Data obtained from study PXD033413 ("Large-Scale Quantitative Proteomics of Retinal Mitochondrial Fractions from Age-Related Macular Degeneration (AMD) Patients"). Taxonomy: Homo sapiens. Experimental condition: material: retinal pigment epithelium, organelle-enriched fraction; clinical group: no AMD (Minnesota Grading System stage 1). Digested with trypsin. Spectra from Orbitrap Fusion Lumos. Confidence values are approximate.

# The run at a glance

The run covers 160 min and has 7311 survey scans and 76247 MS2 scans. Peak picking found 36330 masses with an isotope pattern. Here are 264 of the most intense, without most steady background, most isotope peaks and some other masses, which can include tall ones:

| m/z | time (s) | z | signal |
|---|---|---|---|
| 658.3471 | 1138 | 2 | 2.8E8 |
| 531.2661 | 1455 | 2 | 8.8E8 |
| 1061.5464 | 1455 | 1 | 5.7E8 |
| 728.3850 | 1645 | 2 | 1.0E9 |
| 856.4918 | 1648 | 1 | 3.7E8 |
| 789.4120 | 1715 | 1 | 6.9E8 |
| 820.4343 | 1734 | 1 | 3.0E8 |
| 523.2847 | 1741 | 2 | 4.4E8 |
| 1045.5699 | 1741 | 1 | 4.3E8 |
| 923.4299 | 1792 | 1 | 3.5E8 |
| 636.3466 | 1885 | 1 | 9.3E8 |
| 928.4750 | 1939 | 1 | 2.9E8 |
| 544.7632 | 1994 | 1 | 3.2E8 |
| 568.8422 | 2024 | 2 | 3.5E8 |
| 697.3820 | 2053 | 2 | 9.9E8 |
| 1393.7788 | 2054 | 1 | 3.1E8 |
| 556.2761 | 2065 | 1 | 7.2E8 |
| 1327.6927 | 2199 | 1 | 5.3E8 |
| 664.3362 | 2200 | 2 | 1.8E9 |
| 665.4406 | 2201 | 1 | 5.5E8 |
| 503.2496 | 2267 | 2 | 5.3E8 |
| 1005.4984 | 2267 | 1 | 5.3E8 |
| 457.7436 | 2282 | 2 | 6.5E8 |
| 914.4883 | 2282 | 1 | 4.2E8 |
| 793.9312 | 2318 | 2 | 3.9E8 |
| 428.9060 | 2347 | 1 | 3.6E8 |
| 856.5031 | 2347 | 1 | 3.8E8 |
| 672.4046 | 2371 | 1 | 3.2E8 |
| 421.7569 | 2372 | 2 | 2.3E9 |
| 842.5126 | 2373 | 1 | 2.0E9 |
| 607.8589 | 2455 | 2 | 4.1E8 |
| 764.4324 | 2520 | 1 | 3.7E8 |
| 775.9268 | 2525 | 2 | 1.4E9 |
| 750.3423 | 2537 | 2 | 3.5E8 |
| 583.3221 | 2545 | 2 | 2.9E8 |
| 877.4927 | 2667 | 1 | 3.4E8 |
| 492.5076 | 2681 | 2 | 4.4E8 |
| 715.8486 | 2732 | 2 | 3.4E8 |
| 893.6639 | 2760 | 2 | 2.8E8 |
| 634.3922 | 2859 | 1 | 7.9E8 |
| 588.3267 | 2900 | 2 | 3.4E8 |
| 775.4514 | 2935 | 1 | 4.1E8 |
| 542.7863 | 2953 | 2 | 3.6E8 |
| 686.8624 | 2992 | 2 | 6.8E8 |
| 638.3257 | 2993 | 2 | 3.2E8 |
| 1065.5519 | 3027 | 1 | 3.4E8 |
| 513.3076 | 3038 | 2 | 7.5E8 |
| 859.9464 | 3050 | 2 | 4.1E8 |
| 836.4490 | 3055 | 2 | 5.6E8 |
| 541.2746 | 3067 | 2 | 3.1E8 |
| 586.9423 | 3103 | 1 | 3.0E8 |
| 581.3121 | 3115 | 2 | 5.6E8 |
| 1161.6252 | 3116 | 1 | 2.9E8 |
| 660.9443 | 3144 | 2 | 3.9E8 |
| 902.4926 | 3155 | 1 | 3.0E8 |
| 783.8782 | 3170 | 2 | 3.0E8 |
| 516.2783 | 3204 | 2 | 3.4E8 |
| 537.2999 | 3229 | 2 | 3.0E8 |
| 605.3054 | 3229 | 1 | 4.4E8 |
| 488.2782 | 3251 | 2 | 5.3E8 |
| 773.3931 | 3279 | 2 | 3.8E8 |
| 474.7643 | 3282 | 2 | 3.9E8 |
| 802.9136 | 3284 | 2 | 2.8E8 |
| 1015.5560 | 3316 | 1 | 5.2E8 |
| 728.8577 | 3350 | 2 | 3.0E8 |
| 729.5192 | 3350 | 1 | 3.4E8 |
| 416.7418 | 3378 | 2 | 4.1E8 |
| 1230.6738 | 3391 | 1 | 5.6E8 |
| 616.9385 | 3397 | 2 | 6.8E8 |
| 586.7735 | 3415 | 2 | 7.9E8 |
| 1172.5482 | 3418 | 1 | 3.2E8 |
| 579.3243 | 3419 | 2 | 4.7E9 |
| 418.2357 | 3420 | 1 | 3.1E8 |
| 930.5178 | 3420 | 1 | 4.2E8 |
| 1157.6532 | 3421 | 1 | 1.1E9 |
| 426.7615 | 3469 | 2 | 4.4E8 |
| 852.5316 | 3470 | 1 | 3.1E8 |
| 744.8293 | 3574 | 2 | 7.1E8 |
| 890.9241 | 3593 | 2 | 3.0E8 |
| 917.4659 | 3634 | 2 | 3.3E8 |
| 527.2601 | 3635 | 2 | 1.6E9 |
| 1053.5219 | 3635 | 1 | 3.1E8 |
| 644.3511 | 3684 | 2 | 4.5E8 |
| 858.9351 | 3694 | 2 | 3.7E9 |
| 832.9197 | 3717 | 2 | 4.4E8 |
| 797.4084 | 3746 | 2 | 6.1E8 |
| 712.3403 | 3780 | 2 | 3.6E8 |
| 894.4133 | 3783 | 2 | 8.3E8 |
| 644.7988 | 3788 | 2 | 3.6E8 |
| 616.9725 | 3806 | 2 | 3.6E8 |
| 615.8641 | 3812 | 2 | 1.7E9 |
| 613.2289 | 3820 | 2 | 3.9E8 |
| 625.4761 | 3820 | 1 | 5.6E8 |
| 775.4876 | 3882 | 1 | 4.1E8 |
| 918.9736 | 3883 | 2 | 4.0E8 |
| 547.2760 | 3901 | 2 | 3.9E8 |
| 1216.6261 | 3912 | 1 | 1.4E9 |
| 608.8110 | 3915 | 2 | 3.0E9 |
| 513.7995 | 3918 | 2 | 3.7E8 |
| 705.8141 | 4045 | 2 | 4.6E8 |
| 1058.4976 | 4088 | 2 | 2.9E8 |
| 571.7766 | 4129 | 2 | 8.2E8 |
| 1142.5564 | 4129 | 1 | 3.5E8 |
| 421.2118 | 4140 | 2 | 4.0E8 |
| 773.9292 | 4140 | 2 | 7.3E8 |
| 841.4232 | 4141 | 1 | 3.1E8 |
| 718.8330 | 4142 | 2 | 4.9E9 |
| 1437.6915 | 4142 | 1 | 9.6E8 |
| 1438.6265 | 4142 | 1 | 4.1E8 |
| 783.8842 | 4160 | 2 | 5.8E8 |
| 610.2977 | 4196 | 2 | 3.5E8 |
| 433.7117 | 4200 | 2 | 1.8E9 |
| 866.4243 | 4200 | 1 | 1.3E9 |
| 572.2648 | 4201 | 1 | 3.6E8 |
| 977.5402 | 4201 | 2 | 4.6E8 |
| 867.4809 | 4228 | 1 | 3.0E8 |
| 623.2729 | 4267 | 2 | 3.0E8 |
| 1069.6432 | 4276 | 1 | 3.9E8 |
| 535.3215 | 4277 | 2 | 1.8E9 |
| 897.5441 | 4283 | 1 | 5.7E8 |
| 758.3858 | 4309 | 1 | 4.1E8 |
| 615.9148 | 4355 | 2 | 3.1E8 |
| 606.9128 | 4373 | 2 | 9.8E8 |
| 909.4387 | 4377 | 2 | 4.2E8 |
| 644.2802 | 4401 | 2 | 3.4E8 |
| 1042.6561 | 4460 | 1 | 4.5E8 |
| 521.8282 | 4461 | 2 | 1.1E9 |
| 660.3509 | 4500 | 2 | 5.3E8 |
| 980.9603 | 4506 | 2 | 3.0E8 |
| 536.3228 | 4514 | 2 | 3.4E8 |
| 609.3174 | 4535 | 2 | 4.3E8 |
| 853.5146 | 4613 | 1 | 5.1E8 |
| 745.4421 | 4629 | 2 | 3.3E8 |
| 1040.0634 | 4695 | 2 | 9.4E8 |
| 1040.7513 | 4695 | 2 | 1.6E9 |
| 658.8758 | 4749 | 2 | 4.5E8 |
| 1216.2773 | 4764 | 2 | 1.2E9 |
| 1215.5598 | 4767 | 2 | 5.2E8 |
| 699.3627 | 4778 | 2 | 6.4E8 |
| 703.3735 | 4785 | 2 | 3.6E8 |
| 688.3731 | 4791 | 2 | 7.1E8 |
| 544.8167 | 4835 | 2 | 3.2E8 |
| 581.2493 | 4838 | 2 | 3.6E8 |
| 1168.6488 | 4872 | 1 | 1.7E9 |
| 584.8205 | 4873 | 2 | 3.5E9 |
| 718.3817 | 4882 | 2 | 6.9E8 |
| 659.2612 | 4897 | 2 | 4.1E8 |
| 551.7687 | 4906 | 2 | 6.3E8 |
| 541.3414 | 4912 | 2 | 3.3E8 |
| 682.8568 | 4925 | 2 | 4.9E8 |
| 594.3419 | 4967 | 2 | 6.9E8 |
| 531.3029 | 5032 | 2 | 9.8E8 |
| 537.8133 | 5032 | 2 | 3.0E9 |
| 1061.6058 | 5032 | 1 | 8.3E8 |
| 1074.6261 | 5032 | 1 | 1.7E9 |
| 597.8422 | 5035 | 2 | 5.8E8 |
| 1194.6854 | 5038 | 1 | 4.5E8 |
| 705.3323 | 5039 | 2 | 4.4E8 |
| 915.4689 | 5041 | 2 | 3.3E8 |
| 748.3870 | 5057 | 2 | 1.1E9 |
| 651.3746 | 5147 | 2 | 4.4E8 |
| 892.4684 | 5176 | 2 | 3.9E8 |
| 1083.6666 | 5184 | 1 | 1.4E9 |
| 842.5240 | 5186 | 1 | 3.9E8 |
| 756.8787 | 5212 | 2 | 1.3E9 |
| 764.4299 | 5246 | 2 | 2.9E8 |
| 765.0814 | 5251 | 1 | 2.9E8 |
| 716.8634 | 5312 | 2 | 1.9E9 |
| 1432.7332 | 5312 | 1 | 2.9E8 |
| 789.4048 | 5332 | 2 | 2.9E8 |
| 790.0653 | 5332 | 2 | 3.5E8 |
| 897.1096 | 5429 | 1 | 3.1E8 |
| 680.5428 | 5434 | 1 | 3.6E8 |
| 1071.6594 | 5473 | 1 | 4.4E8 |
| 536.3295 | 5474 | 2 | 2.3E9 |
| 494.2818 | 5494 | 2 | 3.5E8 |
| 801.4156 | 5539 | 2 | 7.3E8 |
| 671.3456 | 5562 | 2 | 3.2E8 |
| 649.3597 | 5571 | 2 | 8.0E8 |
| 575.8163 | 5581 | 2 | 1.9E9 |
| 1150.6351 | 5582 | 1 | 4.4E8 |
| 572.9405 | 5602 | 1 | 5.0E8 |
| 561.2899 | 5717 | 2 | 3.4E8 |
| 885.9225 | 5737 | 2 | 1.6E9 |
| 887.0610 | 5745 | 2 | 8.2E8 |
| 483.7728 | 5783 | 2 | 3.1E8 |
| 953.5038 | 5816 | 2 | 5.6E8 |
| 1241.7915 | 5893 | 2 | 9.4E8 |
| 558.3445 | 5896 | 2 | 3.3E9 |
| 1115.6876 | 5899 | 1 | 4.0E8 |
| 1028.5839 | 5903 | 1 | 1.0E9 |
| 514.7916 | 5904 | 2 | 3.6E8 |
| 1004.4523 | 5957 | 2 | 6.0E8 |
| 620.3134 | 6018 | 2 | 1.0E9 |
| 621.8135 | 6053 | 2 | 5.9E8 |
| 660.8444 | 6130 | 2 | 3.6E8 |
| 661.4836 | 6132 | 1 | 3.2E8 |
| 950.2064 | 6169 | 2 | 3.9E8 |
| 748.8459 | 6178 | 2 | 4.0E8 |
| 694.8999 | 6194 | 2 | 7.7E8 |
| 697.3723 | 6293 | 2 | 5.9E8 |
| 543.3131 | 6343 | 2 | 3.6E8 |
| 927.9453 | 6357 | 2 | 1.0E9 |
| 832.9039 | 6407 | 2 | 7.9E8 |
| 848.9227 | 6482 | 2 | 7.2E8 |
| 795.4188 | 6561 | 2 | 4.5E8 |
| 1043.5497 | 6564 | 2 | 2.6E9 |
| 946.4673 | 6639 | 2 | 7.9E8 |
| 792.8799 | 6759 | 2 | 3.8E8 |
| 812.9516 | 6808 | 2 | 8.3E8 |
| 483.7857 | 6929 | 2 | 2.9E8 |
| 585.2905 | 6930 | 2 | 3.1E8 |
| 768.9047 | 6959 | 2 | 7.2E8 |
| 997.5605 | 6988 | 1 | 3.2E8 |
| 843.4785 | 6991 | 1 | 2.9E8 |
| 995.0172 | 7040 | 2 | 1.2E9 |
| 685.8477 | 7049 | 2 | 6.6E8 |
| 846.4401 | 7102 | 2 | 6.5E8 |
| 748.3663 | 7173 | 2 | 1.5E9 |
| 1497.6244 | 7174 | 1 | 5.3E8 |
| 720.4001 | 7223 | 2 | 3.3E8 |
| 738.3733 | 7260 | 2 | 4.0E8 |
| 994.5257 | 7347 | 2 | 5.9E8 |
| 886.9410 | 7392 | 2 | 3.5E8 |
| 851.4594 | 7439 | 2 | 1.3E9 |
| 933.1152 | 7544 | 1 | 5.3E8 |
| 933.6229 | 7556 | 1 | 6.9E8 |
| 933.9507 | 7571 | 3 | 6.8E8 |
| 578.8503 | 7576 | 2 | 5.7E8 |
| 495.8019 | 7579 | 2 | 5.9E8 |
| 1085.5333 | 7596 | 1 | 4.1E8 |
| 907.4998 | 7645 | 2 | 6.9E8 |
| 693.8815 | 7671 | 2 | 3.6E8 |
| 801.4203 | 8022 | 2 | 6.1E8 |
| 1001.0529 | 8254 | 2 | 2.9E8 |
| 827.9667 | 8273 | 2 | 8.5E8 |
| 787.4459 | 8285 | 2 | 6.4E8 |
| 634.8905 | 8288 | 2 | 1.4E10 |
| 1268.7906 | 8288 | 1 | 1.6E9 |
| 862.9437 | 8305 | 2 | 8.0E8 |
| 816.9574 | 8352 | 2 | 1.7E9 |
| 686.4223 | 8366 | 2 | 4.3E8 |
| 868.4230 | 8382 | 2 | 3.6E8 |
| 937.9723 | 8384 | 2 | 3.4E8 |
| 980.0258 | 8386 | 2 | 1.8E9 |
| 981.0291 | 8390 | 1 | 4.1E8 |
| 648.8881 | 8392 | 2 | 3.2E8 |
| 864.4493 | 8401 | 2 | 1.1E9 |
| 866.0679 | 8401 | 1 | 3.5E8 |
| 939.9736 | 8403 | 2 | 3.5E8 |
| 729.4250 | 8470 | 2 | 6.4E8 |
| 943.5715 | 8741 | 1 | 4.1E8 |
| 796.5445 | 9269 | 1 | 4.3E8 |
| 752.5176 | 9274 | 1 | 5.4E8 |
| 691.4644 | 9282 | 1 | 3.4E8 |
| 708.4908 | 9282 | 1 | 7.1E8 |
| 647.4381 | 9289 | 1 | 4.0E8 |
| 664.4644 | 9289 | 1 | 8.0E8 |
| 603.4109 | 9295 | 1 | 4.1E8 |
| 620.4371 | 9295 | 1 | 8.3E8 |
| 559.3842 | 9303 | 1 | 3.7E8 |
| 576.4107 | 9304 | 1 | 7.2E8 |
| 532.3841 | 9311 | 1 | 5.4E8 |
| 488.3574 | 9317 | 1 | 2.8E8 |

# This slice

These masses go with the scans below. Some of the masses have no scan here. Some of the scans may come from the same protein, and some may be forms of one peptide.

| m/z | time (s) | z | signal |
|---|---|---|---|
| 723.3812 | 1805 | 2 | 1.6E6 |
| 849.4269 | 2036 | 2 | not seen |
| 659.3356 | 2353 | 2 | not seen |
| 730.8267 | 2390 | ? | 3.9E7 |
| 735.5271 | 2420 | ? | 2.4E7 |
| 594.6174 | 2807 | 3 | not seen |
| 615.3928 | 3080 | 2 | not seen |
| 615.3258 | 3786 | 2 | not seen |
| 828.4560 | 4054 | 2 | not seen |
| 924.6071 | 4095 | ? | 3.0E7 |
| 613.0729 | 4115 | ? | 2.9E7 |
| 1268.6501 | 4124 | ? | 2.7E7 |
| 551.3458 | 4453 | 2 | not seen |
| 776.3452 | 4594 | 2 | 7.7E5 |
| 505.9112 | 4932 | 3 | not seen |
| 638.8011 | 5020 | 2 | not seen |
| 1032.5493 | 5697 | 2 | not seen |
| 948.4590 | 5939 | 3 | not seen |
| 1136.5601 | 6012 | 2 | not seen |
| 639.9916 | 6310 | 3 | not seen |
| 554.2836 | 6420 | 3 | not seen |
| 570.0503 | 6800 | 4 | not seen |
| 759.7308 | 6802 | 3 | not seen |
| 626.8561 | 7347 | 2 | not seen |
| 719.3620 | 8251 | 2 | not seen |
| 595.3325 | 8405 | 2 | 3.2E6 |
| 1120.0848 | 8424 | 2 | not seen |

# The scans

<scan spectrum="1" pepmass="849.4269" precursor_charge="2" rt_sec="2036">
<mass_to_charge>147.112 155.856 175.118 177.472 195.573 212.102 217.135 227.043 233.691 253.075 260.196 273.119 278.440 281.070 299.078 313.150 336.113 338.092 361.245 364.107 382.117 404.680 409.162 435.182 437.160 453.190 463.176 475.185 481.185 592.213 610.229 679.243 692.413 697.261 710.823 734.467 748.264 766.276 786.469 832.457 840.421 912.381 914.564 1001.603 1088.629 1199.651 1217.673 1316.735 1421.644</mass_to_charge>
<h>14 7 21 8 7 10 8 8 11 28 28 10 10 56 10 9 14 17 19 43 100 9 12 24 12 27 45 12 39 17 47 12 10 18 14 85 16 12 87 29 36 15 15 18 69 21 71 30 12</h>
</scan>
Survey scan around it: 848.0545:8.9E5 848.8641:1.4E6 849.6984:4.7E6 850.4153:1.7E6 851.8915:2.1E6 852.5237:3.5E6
Labelled peaks: 147.112 y1; 260.196 y2; 361.245 y3; 786.469 y7; 914.564 y8; 1001.603 y9; 1088.629 y10; 1217.673 y11; 1316.735 y12; 281.070 b2; 382.117 b3; 481.185 b4; 610.229 b5; 697.261 b6; 912.381 b8; 1199.651 y11-H2O; 364.107 b3-H2O; 463.176 b4-H2O; 592.213 b5-H2O; 679.243 b6-H2O; 766.276 b7-H2O; 1421.644 b13-NH3; 710.823 b13-H2O^2+; 253.075 a2; 453.190 a4; 840.421 precursor-H2O^2+; 212.102 internal PN; 313.150 internal PNT
Possible sequences:
#1 C[Pyro-carbamidomethyl]HTVESSKPNTLTLK (prob. 75%)
From: Motile sperm domain-containing protein 2 (MOSPD2, Q8NHP6), if the peptide is right

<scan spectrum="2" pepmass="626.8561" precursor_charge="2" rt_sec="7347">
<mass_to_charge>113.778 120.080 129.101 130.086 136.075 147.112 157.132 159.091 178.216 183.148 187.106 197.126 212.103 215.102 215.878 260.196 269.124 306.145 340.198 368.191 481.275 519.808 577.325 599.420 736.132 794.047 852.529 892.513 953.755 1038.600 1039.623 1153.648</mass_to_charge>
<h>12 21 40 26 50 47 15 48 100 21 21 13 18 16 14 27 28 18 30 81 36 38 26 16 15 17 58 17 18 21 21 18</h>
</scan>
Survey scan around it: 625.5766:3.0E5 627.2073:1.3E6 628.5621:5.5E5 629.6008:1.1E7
Labelled peaks: 147.112 y1; 260.196 y2; 852.529 y7; 1038.600 y8; 519.808 y8^2+; 1153.648 y9; 577.325 y9^2+; 215.102 b2; 129.101 y1-H2O; 130.086 y1-NH3; 187.106 a2; 120.080 imm. F; 159.091 imm. W
Possible sequences:
#1 VDWGKFFLLK (prob. 99%)
From: Aldehyde dehydrogenase family 3 member A2 (ALDH3A2, P51648)

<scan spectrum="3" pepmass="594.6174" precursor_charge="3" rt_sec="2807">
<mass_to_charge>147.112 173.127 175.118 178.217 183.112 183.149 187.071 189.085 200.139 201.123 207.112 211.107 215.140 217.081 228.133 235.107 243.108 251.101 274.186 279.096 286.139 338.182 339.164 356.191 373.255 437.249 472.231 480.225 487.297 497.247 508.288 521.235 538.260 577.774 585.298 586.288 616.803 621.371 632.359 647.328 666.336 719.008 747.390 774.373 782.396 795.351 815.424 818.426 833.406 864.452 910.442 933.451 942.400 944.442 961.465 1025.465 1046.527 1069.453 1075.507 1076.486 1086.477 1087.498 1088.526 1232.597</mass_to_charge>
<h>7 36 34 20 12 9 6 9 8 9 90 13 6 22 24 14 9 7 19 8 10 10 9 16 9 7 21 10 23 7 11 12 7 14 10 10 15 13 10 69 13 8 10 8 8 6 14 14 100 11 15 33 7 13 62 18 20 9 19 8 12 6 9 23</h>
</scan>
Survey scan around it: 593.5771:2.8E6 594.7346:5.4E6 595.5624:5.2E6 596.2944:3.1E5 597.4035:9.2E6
Labelled peaks: 147.112 y1; 632.359 y5; 747.390 y6; 818.426 y7; 933.451 y8; 1046.527 y9; 1232.597 y11; 616.803 y11^2+; 666.336 y12^2+; 774.373 y14^2+; 235.107 b2; 207.112 a2; 286.139 internal EVG
Possible sequences:
#1 SFSEVGEIDADEEVKK (prob. 99%)
From: Clusterin-like protein 1 (CLUL1, Q15846)

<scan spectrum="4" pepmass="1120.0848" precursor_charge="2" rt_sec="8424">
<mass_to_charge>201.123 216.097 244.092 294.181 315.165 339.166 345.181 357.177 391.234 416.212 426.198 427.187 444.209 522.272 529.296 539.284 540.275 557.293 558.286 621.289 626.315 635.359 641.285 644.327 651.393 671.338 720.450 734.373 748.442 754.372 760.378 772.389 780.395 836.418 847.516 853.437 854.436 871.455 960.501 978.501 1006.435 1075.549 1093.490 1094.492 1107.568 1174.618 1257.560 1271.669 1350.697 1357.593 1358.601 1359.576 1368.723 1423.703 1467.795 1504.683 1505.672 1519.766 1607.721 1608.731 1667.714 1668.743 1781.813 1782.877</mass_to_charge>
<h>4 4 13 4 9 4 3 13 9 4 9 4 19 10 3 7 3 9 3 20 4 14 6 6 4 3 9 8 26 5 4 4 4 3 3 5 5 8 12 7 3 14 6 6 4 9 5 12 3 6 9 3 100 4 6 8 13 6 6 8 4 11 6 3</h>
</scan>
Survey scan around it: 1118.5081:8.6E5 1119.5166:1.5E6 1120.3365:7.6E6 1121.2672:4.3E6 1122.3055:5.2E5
Labelled peaks: -
Possible sequences: unidentified

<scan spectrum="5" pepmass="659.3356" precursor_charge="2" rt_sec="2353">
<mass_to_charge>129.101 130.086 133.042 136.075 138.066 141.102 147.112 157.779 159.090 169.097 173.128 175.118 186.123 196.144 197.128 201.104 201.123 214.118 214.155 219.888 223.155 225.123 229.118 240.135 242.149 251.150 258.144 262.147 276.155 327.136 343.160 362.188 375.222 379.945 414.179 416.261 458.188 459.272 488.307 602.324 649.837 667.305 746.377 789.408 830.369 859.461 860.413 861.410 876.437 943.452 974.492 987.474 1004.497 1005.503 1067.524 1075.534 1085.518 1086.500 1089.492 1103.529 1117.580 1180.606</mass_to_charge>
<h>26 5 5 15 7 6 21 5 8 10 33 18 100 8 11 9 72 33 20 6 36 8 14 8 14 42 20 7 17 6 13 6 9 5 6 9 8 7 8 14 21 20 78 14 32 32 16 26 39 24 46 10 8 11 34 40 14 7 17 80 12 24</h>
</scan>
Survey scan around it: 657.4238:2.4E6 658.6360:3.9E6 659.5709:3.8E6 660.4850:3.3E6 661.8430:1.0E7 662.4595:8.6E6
Labelled peaks: 147.112 y1; 276.155 y2; 375.222 y3; 488.307 y4; 1067.524 y9; 1180.606 y10; 251.150 b2; 667.305 b6; 830.369 b7; 943.452 b8; 129.101 y1-H2O; 130.086 y1-NH3; 258.144 y2-H2O; 223.155 a2; 136.075 imm. Y
Possible sequences:
#1 HLEDTAYLVEK (prob. 99%)
From: Clusterin-like protein 1 (CLUL1, Q15846)

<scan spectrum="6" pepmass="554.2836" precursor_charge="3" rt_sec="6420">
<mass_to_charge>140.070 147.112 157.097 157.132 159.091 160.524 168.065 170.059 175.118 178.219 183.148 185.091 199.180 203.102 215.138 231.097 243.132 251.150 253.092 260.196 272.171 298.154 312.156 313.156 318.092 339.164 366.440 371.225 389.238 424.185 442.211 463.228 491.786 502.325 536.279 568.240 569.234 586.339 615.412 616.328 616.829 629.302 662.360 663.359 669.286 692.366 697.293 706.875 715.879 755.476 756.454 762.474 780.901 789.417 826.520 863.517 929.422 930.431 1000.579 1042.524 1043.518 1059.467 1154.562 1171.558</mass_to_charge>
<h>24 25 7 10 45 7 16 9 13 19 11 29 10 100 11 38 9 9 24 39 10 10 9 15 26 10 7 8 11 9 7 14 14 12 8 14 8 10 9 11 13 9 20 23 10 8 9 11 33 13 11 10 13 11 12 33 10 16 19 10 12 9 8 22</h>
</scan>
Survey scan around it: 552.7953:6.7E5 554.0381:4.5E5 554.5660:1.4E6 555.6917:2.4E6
Labelled peaks: 147.112 y1; 260.196 y2; 389.238 y3; 502.325 y4; 615.412 y5; 762.474 y6; 863.517 y7; 1000.579 y8; 715.879 y12^2+; 231.097 b2; 371.225 y3-H2O; 491.786 y8-H2O^2+; 663.359 y11-H2O^2+; 706.875 y12-H2O^2+; 203.102 a2; 318.092 internal SDD
Possible sequences:
#1 TESDDLHTFLLEIK (prob. 99%)
From: Nuclear pore complex protein Nup214 (NUP214, P35658)

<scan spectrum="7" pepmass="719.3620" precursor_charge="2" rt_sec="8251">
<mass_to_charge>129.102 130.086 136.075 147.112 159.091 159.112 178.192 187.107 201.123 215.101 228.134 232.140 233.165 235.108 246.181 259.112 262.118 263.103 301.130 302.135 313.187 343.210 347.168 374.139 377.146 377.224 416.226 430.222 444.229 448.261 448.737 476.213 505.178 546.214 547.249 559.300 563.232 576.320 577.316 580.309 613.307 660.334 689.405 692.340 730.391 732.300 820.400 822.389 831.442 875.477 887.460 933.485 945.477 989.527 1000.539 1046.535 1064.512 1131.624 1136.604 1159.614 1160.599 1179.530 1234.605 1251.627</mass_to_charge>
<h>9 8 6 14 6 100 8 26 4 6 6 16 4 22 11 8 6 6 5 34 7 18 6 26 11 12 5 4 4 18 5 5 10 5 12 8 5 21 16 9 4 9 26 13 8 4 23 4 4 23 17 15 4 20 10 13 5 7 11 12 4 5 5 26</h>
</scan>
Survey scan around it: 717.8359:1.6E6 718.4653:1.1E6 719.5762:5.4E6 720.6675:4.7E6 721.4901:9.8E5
Labelled peaks: 147.112 y1; 246.181 y2; 377.224 y3; 448.261 y4; 576.320 y5; 689.405 y6; 875.477 y7; 989.527 y8; 1136.604 y9; 1251.627 y10; 187.107 b2; 302.135 b3; 129.102 y1-H2O; 130.086 y1-NH3; 559.300 y5-NH3; 1234.605 y10-NH3; 546.214 b5-NH3; 732.300 b6-NH3; 159.112 a2; 215.101 internal VD; 235.108 internal DF-CO; 262.118 internal FN; 263.103 internal DF; 301.130 internal NW; 313.187 internal LQA; 377.146 internal DFN; 444.229 internal LQAM; 476.213 internal VDFN; 159.091 imm. W
Possible sequences:
#1 SVDFNWLQAMVK (prob. 99%)
From: Lactosylceramide alpha-2,3-sialyltransferase (ST3GAL5, Q9UNP4)

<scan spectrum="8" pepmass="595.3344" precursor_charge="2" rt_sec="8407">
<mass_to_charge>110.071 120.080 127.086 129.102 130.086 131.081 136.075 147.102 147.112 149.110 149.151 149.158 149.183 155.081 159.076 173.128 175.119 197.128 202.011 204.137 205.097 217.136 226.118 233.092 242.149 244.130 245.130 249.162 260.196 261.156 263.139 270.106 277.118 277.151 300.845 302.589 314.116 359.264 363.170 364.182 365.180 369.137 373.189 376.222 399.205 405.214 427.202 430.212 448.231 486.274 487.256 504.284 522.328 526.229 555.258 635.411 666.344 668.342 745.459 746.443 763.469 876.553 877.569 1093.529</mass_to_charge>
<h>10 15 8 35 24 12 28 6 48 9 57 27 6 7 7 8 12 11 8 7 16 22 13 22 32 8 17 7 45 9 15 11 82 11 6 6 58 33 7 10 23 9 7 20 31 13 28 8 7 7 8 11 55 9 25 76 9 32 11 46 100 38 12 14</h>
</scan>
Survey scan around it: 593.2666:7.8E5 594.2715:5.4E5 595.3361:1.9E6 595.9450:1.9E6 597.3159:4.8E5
Labelled peaks: 147.112 y1; 260.196 y2; 359.264 y3; 522.328 y4; 635.411 y5; 763.469 y6; 876.553 y7; 314.116 b3; 427.202 b4; 555.258 b5; 668.342 b6; 129.102 y1-H2O; 130.086 y1-NH3; 746.443 y6-NH3; 155.081 a2; 399.205 a4; 217.136 internal ML-CO; 242.149 internal LQ; 245.130 internal ML; 263.139 internal YV; 373.189 internal MLQ; 376.222 internal LYV; 405.214 internal QLY; 486.274 internal MLQL; 504.284 internal QLYV; 136.075 imm. Y
Possible sequences:
#1 [Gln->pyro-Glu]-QAMLQLYVLK (prob. 99%)
From: Striatin-interacting protein 2 (STRIP2, Q9ULQ0)

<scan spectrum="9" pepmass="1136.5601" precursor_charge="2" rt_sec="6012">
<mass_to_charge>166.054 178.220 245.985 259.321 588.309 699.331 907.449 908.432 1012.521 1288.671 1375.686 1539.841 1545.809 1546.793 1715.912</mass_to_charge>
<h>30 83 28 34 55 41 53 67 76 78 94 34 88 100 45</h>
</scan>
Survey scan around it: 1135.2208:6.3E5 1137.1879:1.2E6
Labelled peaks: 588.309 y5; 1012.521 y9; 1288.671 y11; 1375.686 y12; 1545.809 y14; 1715.912 y16
Possible sequences:
#1 PDQTDGLGLSYLSSHIANVER (prob. 90%)
From: Gelsolin (GSN, P06396)

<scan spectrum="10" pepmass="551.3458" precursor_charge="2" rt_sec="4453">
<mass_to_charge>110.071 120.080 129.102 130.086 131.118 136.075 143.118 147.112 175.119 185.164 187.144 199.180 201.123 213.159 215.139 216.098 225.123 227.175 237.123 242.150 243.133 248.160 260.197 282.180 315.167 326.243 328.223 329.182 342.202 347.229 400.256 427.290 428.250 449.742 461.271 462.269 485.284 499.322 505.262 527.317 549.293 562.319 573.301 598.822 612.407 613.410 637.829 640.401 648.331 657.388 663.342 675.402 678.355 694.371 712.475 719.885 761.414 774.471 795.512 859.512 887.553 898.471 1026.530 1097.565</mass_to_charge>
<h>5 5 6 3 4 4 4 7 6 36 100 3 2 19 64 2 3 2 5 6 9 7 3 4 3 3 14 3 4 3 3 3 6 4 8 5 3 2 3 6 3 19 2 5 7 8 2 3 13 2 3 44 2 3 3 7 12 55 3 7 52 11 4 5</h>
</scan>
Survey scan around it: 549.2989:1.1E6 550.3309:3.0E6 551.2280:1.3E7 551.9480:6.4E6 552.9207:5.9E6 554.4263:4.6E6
Labelled peaks: 147.112 y1; 248.160 y2; 347.229 y3; 461.271 y4; 562.319 y5; 675.402 y6; 774.471 y7; 887.553 y8; 215.139 b2; 328.223 b3; 427.290 b4; 129.102 y1-H2O; 130.086 y1-NH3; 657.388 y6-H2O; 187.144 a2; 185.164 internal IV-CO; 199.180 internal LI-CO; 201.123 internal VT; 213.159 internal IV; 216.098 internal TN; 227.175 internal LI; 315.167 internal TNV; 326.243 internal LIV; 329.182 internal LTN; 428.250 internal VLTN
Possible sequences:
#1 TLIVLTNVTK (prob. 99%)
From: Motile sperm domain-containing protein 2 (MOSPD2, Q8NHP6)

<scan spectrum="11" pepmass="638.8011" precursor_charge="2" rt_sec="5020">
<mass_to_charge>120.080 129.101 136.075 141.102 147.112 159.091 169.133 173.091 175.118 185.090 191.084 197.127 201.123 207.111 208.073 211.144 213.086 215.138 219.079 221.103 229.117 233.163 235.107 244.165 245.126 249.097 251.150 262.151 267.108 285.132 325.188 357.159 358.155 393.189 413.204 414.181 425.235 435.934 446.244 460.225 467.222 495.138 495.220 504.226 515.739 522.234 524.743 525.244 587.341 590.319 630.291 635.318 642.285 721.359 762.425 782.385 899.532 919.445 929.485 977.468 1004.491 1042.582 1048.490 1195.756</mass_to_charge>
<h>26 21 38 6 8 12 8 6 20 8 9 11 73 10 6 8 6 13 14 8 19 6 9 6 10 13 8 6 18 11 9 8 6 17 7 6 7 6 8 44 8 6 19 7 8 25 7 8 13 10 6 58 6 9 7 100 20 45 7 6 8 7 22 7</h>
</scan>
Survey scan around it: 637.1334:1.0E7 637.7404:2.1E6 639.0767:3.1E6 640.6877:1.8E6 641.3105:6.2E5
Labelled peaks: 175.118 y1; 262.151 y2; 393.189 y3; 522.234 y4; 635.318 y5; 782.385 y6; 919.445 y7; 460.225 y7^2+; 1048.490 y8; 524.743 y8^2+; 229.117 b2; 358.155 b3; 495.220 b4; 642.285 b5; 245.126 y2-NH3; 504.226 y4-H2O; 515.739 y8-H2O^2+; 201.123 a2; 467.222 a4; 630.291 precursor-NH3^2+; 191.084 internal MS-CO; 219.079 internal MS; 249.097 internal EH-H2O; 267.108 internal EH; 285.132 internal HF; 120.080 imm. F; 525.244 y8^2+ isotope
Possible sequences:
#1 DIEHFLEMSR (prob. 99%)
From: Striatin-interacting protein 2 (STRIP2, Q9ULQ0)

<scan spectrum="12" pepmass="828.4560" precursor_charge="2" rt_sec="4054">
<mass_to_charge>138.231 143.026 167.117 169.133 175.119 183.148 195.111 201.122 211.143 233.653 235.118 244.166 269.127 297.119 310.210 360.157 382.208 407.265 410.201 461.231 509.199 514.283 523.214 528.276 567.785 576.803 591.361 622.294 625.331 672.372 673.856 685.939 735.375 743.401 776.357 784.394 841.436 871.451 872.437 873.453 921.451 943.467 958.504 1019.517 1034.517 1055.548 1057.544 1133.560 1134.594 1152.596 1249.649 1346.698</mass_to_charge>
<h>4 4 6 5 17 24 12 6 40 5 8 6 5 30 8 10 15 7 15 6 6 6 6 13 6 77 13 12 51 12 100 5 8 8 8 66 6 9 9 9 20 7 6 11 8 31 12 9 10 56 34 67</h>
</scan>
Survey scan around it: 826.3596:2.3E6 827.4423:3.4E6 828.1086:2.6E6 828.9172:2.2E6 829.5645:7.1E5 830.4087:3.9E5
Labelled peaks: 175.119 y1; 672.372 y6; 743.401 y7; 871.451 y8; 958.504 y9; 1055.548 y10; 528.276 y10^2+; 1152.596 y11; 576.803 y11^2+; 1249.649 y12; 625.331 y12^2+; 1346.698 y13; 673.856 y13^2+; 211.143 b2; 310.210 b3; 407.265 b4; 1134.594 y11-H2O; 183.148 a2; 167.117 internal PP-CO; 195.111 internal PP; 201.122 internal LS; 410.201 internal PPSQ
Possible sequences:
#1 PLVPPPPSQAPLSAER (prob. 99%)
From: Striatin-interacting protein 2 (STRIP2, Q9ULQ0)

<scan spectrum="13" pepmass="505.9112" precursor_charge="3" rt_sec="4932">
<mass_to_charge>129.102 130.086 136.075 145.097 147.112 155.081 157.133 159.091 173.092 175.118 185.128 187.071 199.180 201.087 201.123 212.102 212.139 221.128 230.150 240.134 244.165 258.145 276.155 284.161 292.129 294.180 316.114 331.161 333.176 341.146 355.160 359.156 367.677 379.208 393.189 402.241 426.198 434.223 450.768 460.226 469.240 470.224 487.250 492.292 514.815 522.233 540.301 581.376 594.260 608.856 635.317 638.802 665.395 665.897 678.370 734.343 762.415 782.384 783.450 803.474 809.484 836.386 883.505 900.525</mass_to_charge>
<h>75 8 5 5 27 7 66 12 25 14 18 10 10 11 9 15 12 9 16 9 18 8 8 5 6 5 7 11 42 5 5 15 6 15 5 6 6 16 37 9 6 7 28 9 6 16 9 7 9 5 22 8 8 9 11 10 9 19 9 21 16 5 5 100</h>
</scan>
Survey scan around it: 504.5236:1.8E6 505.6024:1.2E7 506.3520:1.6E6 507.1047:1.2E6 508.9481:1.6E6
Relative to scan 11, this peptide measures about 239.12 Da heavier. Recurring here: that scan's y1, y3, y4, y5, y6 and y7^2+. Shifted by that mass: scan 11's b4 to 734.343 (b6 here).
Labelled peaks: 175.118 y1; 393.189 y3; 522.233 y4; 635.317 y5; 782.384 y6; 460.226 y7^2+; 638.802 y10^2+; 240.134 b2; 355.160 b3; 734.343 b6; 367.677 b6^2+; 212.139 a2
Possible sequences:
#1 [Gln->pyro-Glu]-QKDIEHFLEMSR (prob. 90%)
From: Striatin-interacting protein 2 (STRIP2, Q9ULQ0)
Likely co-fragmented peptide: GHQAAEIEWLGFR (3+, m/z 505.25): 379.208 y3; 492.292 y4; 594.260 b6; 678.370 y5; 836.386 b8

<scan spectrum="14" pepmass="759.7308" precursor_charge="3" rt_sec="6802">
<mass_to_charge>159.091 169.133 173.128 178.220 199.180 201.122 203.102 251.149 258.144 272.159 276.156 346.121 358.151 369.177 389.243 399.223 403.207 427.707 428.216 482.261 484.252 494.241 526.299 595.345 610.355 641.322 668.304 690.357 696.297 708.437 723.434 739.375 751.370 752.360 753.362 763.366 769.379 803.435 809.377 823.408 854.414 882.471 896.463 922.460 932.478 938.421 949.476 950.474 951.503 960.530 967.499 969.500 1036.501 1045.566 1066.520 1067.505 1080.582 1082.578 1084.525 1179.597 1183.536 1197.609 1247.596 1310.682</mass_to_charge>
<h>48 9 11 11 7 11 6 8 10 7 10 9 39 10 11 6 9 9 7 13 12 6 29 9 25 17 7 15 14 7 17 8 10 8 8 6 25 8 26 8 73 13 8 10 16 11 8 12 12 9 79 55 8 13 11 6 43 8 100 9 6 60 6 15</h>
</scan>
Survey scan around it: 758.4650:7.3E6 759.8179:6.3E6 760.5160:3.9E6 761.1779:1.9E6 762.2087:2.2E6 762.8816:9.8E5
Labelled peaks: 276.156 y2; 389.243 y3; 526.299 y4; 641.322 y5; 769.379 y6; 882.471 y7; 969.500 y8; 1084.525 y9; 1197.609 y10; 1310.682 y11; 896.463 y16^2+; 960.530 y17^2+; 358.151 b3; 739.375 b7; 854.414 b8; 427.707 b8^2+; 967.499 b9; 484.252 b9^2+; 1080.582 b10; 258.144 y2-H2O; 751.370 y6-H2O; 752.360 y6-NH3; 951.503 y8-H2O; 1066.520 y9-H2O; 1067.505 y9-NH3; 1179.597 y10-H2O; 949.476 b9-H2O; 950.474 b9-NH3; 173.128 internal SL-CO; 201.122 internal SL; 251.149 internal HI; 369.177 internal PVGD; 399.223 internal GDLL; 482.261 internal PVGDL; 595.345 internal PVGDLL; 159.091 imm. W
Possible sequences:
#1 NGWKPVGDLLIDSLQDHIEK (prob. 99%)
From: Utrophin (UTRN, P46939)

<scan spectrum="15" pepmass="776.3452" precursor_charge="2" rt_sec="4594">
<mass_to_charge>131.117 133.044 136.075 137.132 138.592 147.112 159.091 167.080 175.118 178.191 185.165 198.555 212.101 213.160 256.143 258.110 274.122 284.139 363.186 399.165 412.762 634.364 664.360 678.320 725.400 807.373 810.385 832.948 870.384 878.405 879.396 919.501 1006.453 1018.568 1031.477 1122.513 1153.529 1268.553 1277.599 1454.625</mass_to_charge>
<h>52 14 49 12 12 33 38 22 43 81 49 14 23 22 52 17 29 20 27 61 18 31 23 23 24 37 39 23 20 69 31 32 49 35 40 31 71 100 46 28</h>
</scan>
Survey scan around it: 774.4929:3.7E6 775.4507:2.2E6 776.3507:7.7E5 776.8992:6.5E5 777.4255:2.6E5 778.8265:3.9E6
Labelled peaks: 175.118 y1; 678.320 y5; 807.373 y6; 878.405 y7; 1006.453 y8; 1153.529 y9; 1268.553 y10; 1454.625 y11; 284.139 b2; 399.165 b3; 256.143 a2; 133.044 imm. C(cam); 159.091 imm. W
Possible sequences:
#1 PWDFQAEEC[Carbamidomethyl]TLR (prob. 99%)
From: Striatin-interacting protein 2 (STRIP2, Q9ULQ0)

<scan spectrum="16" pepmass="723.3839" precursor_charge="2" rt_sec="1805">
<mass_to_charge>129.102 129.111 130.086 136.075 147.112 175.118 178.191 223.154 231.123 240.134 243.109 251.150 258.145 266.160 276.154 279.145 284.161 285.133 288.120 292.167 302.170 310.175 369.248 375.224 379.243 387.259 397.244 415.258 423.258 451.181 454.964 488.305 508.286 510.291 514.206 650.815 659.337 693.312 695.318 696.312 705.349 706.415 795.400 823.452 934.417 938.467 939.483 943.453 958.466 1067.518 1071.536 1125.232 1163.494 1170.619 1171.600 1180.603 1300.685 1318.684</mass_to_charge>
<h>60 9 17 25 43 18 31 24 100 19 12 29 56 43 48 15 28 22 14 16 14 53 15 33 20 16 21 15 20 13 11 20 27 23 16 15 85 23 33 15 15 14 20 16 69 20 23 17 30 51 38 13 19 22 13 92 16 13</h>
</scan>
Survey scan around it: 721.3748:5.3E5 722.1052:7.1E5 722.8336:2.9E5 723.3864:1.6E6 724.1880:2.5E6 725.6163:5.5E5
Relative to scan 5, the neutral mass is about 128.10 Da heavier. Recurring here: that scan's y1, y2, y3, y4, y9 and y10. Moved by the same mass: that scan's b2 to 379.243 (b3 here), b6 to 795.400 (b7 here), b7 to 958.466 (b8 here), b8 to 1071.536 (b9 here).
Labelled peaks: 147.112 y1; 276.154 y2; 375.224 y3; 488.305 y4; 823.452 y7; 938.467 y8; 1067.518 y9; 1180.603 y10; 659.337 y11^2+; 266.160 b2; 379.243 b3; 508.286 b4; 795.400 b7; 958.466 b8; 1071.536 b9; 1170.619 b10; 129.102 y1-H2O; 130.086 y1-NH3; 258.145 y2-H2O; 650.815 y11-NH3^2+; 223.154 internal HL-CO; 251.150 internal HL; 288.120 internal DTA; 451.181 internal DTAY; 136.075 imm. Y
Possible sequences:
#1 KHLEDTAYLVEK (prob. 99%)
From: Clusterin-like protein 1 (CLUL1, Q15846)

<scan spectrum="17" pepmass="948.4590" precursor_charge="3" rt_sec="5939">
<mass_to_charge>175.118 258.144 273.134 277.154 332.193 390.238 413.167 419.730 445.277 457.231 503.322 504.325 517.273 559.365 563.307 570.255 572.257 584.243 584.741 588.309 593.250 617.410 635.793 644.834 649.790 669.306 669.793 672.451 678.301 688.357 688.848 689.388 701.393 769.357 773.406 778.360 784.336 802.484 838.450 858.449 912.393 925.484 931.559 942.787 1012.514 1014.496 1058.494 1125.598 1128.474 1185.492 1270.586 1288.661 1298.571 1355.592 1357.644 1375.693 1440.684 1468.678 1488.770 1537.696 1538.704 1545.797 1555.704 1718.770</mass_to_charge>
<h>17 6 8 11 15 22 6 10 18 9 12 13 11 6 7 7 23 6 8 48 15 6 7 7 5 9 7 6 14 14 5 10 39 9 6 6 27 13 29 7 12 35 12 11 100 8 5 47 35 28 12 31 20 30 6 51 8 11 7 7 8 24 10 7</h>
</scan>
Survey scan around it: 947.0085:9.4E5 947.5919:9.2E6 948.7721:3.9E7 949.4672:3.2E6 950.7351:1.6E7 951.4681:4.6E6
Against scan 9, the neutral mass is about 571.25 Da heavier. Recurring here: scan 9's y5, y9, y11, y12 and y14.
Labelled peaks: 175.118 y1; 517.273 y4; 588.309 y5; 701.393 y6; 838.450 y7; 419.730 y7^2+; 925.484 y8; 1012.514 y9; 1125.598 y10; 563.307 y10^2+; 1288.661 y11; 644.834 y11^2+; 1375.693 y12; 688.357 y12^2+; 1488.770 y13; 1545.797 y14; 773.406 y14^2+; 858.449 y16^2+; 457.231 b3; 572.257 b4; 669.306 b5; 784.336 b6; 912.393 b7; 1128.474 b9; 1185.492 b10; 593.250 b10^2+; 1298.571 b11; 649.790 b11^2+; 1355.592 b12; 678.301 b12^2+; 1468.678 b13; 1555.704 b14; 778.360 b14^2+; 1718.770 b15; 584.243 b10-H2O^2+; 584.741 b10-NH3^2+; 669.793 b12-NH3^2+; 1537.696 b14-H2O; 769.357 b14-H2O^2+; 273.134 a2; 1270.586 a11; 1440.684 a13; 942.787 precursor-NH3^3+; 258.144 internal GLS; 277.154 internal YL; 1538.704 b14-H2O isotope
Possible sequences:
#1 NWRDPDQTDGLGLSYLSSHIANVER (prob. 99%)
From: Gelsolin (GSN, P06396)

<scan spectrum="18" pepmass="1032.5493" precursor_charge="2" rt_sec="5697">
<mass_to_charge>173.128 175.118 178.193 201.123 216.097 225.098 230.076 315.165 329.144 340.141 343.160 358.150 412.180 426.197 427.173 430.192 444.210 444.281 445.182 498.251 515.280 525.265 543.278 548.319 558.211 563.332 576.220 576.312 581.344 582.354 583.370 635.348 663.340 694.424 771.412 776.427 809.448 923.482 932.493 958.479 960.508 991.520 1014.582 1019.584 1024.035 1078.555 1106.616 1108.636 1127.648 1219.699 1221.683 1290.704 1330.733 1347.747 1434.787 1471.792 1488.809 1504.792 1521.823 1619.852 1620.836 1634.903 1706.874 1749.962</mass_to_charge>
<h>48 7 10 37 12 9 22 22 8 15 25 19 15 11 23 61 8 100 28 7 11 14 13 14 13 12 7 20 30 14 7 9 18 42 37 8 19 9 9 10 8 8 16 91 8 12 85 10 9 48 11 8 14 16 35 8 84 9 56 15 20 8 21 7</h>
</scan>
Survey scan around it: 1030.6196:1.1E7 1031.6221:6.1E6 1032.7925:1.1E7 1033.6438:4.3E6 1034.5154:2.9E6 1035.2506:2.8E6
Labelled peaks: 444.281 y4; 581.344 y5; 694.424 y6; 809.448 y7; 1019.584 y9; 1106.616 y10; 1219.699 y11; 1347.747 y12; 1434.787 y13; 1521.823 y14; 1634.903 y15; 932.493 y17^2+; 201.123 b2; 315.165 b3; 430.192 b4; 543.278 b5; 958.479 b9; 563.332 y5-H2O; 1330.733 y12-NH3; 1504.792 y14-NH3; 923.482 y17-H2O^2+; 412.180 b4-H2O; 525.265 b5-H2O; 173.128 a2; 515.280 a5; 1024.035 precursor-NH3^2+; 216.097 internal SQ; 230.076 internal ND; 329.144 internal VND; 343.160 internal NDL; 576.312 internal PLDLH
Possible sequences:
#1 TVNDLSSQLSPLDLHPSLK (prob. 99%)
From: Utrophin (UTRN, P46939)
Likely co-fragmented peptide: GYHSMPTYLNSLNNAILR (2+, m/z 1032.52): 175.118 y1; 358.150 b3; 445.182 b4; 576.220 b5; 1127.648 y10; 1290.704 y11; 1488.809 y13; 1619.852 y14; 1706.874 y15

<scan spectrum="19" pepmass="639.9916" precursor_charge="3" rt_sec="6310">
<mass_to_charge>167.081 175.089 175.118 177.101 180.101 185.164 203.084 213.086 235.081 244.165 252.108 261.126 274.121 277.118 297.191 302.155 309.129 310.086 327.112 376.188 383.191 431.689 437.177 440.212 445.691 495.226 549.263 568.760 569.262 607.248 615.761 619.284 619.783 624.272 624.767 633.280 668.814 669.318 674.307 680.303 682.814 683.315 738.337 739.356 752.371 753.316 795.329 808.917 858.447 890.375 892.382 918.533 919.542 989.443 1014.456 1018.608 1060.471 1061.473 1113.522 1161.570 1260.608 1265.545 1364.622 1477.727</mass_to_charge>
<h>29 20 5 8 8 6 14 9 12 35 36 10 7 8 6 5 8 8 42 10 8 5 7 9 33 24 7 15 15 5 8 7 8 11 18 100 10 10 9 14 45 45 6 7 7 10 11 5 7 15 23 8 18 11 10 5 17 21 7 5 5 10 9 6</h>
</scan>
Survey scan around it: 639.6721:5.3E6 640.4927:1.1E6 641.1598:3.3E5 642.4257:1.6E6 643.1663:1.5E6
Labelled peaks: -
Possible sequences: no peptide assigned
Some peaks fit a peptide that may have been co-isolated: GFIGPGIDVPAPDMSTGER (3+, m/z 639.31): 175.118 y1; 549.263 y5; 680.303 y6; 795.329 y7; 892.382 y8; 1060.471 y10

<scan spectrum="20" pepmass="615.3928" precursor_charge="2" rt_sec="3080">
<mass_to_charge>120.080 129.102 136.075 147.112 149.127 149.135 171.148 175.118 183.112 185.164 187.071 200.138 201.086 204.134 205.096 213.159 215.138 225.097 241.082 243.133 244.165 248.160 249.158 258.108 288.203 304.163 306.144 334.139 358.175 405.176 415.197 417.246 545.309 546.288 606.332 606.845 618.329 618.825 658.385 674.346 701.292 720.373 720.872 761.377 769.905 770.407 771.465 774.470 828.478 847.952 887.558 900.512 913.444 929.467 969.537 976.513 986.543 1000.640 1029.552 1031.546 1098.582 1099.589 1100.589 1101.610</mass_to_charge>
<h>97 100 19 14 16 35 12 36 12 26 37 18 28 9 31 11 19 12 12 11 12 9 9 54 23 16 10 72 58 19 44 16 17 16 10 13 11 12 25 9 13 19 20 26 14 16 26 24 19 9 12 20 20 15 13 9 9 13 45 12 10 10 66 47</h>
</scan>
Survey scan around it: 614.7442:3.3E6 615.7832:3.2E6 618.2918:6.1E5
Relative to scan 10, this peptide measures about 128.09 Da heavier. The peaks in common include that scan's y1, y2, y7 and y8.
Labelled peaks: 147.112 y1; 248.160 y2; 774.470 y7; 887.558 y8; 1000.640 y9; 129.102 y1-H2O
Possible sequences:
#1 KTLIVLTNVTK (prob. 90%)
From: Motile sperm domain-containing protein 2 (MOSPD2, Q8NHP6)
Likely co-fragmented peptide: IVYGHLDDPASQEIER (3+, m/z 614.64): 175.118 y1; 213.159 b2; 304.163 y2; 417.246 y3; 546.288 y4; 674.346 y5; 761.377 y6; 913.444 b8; 929.467 y8

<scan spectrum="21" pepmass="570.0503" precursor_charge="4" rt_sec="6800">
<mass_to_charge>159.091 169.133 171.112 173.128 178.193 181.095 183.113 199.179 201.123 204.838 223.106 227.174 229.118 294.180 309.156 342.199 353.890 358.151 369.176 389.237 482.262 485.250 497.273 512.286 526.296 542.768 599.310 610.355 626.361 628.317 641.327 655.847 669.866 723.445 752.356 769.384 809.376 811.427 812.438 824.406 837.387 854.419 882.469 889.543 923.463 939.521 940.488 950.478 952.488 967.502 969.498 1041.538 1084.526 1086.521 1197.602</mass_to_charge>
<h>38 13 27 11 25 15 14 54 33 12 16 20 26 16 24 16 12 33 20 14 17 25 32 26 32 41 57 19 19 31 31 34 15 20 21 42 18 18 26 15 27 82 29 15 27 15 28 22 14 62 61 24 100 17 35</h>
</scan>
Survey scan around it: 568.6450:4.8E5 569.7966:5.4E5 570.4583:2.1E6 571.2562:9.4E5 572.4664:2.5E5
The same neutral mass as scan 14, at another charge and at about the same time. The peaks in common include that scan's y3, y4, y5, y6, y7, y8, y9 and y10.
Labelled peaks: 389.237 y3; 526.296 y4; 641.327 y5; 769.384 y6; 882.469 y7; 969.498 y8; 485.250 y8^2+; 1084.526 y9; 542.768 y9^2+; 1197.602 y10; 599.310 y10^2+; 655.847 y11^2+; 358.151 b3; 854.419 b8; 967.502 b9; 752.356 y6-NH3; 837.387 b8-NH3; 950.478 b9-NH3; 173.128 internal SL-CO; 183.113 internal SL-H2O; 199.179 internal LL-CO; 201.123 internal SL; 227.174 internal LL; 229.118 internal DL; 369.176 internal PVGD; 482.262 internal PVGDL; 159.091 imm. W
Possible sequences:
#1 NGWKPVGDLLIDSLQDHIEK (prob. 99%)
From: Utrophin (UTRN, P46939)

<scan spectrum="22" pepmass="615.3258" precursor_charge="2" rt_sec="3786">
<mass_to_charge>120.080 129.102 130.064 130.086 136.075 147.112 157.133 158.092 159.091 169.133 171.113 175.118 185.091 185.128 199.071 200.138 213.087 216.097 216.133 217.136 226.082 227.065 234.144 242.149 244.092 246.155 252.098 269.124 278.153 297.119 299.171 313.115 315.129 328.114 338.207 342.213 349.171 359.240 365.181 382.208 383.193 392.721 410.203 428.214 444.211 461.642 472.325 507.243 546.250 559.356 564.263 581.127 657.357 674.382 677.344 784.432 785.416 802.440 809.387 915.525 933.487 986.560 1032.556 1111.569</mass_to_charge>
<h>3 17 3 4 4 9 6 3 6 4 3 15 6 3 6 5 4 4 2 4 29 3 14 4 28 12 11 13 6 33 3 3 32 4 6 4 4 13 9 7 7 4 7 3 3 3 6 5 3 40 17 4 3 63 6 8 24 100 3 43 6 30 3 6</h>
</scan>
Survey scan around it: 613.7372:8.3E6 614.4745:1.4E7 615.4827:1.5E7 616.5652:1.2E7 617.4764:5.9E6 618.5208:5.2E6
Labelled peaks: 175.118 y1; 246.155 y2; 359.240 y3; 472.325 y4; 559.356 y5; 674.382 y6; 802.440 y7; 915.525 y8; 986.560 y9; 244.092 b2; 315.129 b3; 428.214 b4; 158.092 y1-NH3; 342.213 y3-NH3; 657.357 y6-NH3; 784.432 y7-H2O; 785.416 y7-NH3; 392.721 y7-H2O^2+; 226.082 b2-H2O; 227.065 b2-NH3; 297.119 b3-H2O; 410.203 b4-H2O; 216.097 a2; 157.133 internal AL-CO; 185.128 internal AL; 242.149 internal LQ; 299.171 internal NAL; 444.211 internal LQDS
Possible sequences:
#1 ENALQDSILAR (prob. 99%)
From: Utrophin (UTRN, P46939)

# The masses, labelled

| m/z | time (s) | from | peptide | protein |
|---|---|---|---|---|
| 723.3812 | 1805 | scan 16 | KHLEDTAYLVEK | CLUL1 |
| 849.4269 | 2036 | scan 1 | C[Pyro-carbamidomethyl]HTVESSKPNTLTLK (uncertain) | MOSPD2, if the peptide is right |
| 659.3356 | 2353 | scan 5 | HLEDTAYLVEK | CLUL1 |
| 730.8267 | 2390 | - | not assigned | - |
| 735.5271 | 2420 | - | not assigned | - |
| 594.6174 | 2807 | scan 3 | SFSEVGEIDADEEVKK | CLUL1 |
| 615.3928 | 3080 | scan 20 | KTLIVLTNVTK | MOSPD2 |
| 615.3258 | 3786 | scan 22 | ENALQDSILAR | UTRN |
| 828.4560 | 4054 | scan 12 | PLVPPPPSQAPLSAER | STRIP2 |
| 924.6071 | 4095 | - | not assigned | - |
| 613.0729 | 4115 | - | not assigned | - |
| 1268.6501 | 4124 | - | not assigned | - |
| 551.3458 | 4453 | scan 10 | TLIVLTNVTK | MOSPD2 |
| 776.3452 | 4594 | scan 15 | PWDFQAEEC[Carbamidomethyl]TLR | STRIP2 |
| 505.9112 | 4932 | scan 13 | [Gln->pyro-Glu]-QKDIEHFLEMSR | STRIP2 |
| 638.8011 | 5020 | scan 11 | DIEHFLEMSR | STRIP2 |
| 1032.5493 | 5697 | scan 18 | TVNDLSSQLSPLDLHPSLK | UTRN |
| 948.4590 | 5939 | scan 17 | NWRDPDQTDGLGLSYLSSHIANVER | GSN |
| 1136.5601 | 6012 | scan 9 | PDQTDGLGLSYLSSHIANVER | GSN |
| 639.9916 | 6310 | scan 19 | not assigned | - |
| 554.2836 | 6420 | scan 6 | TESDDLHTFLLEIK | NUP214 |
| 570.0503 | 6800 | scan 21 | NGWKPVGDLLIDSLQDHIEK | UTRN |
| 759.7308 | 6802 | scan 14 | NGWKPVGDLLIDSLQDHIEK | UTRN |
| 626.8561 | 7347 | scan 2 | VDWGKFFLLK | ALDH3A2 |
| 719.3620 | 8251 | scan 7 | SVDFNWLQAMVK | ST3GAL5 |
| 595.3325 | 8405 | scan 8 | [Gln->pyro-Glu]-QAMLQLYVLK | STRIP2 |
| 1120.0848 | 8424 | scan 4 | not assigned | - |

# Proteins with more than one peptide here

- Scans 3, 5 and 16: 3 peptides of Clusterin-like protein 1 (CLUL1, Q15846). These scans cover residues 36-51 and 366-377 of its 466 residues.
- Scans 8, 11, 12, 13 and 15: 5 peptides of Striatin-interacting protein 2 (STRIP2, Q9ULQ0). These scans cover residues 396-411, 426-437, 702-711 and 757-768 of its 834 residues.
- Scans 9 and 17: 2 peptides of Gelsolin (GSN, P06396). These scans cover residues 395-419 of its 782 residues.
- Scans 10 and 20: 2 peptides of Motile sperm domain-containing protein 2 (MOSPD2, Q8NHP6). These scans cover residues 347-357 of its 518 residues. Scan 1 may belong here too.
- Scans 14, 18, 21 and 22: 3 peptides of Utrophin (UTRN, P46939). These scans cover residues 2476-2486, 2715-2734 and 2751-2769 of its 3433 residues.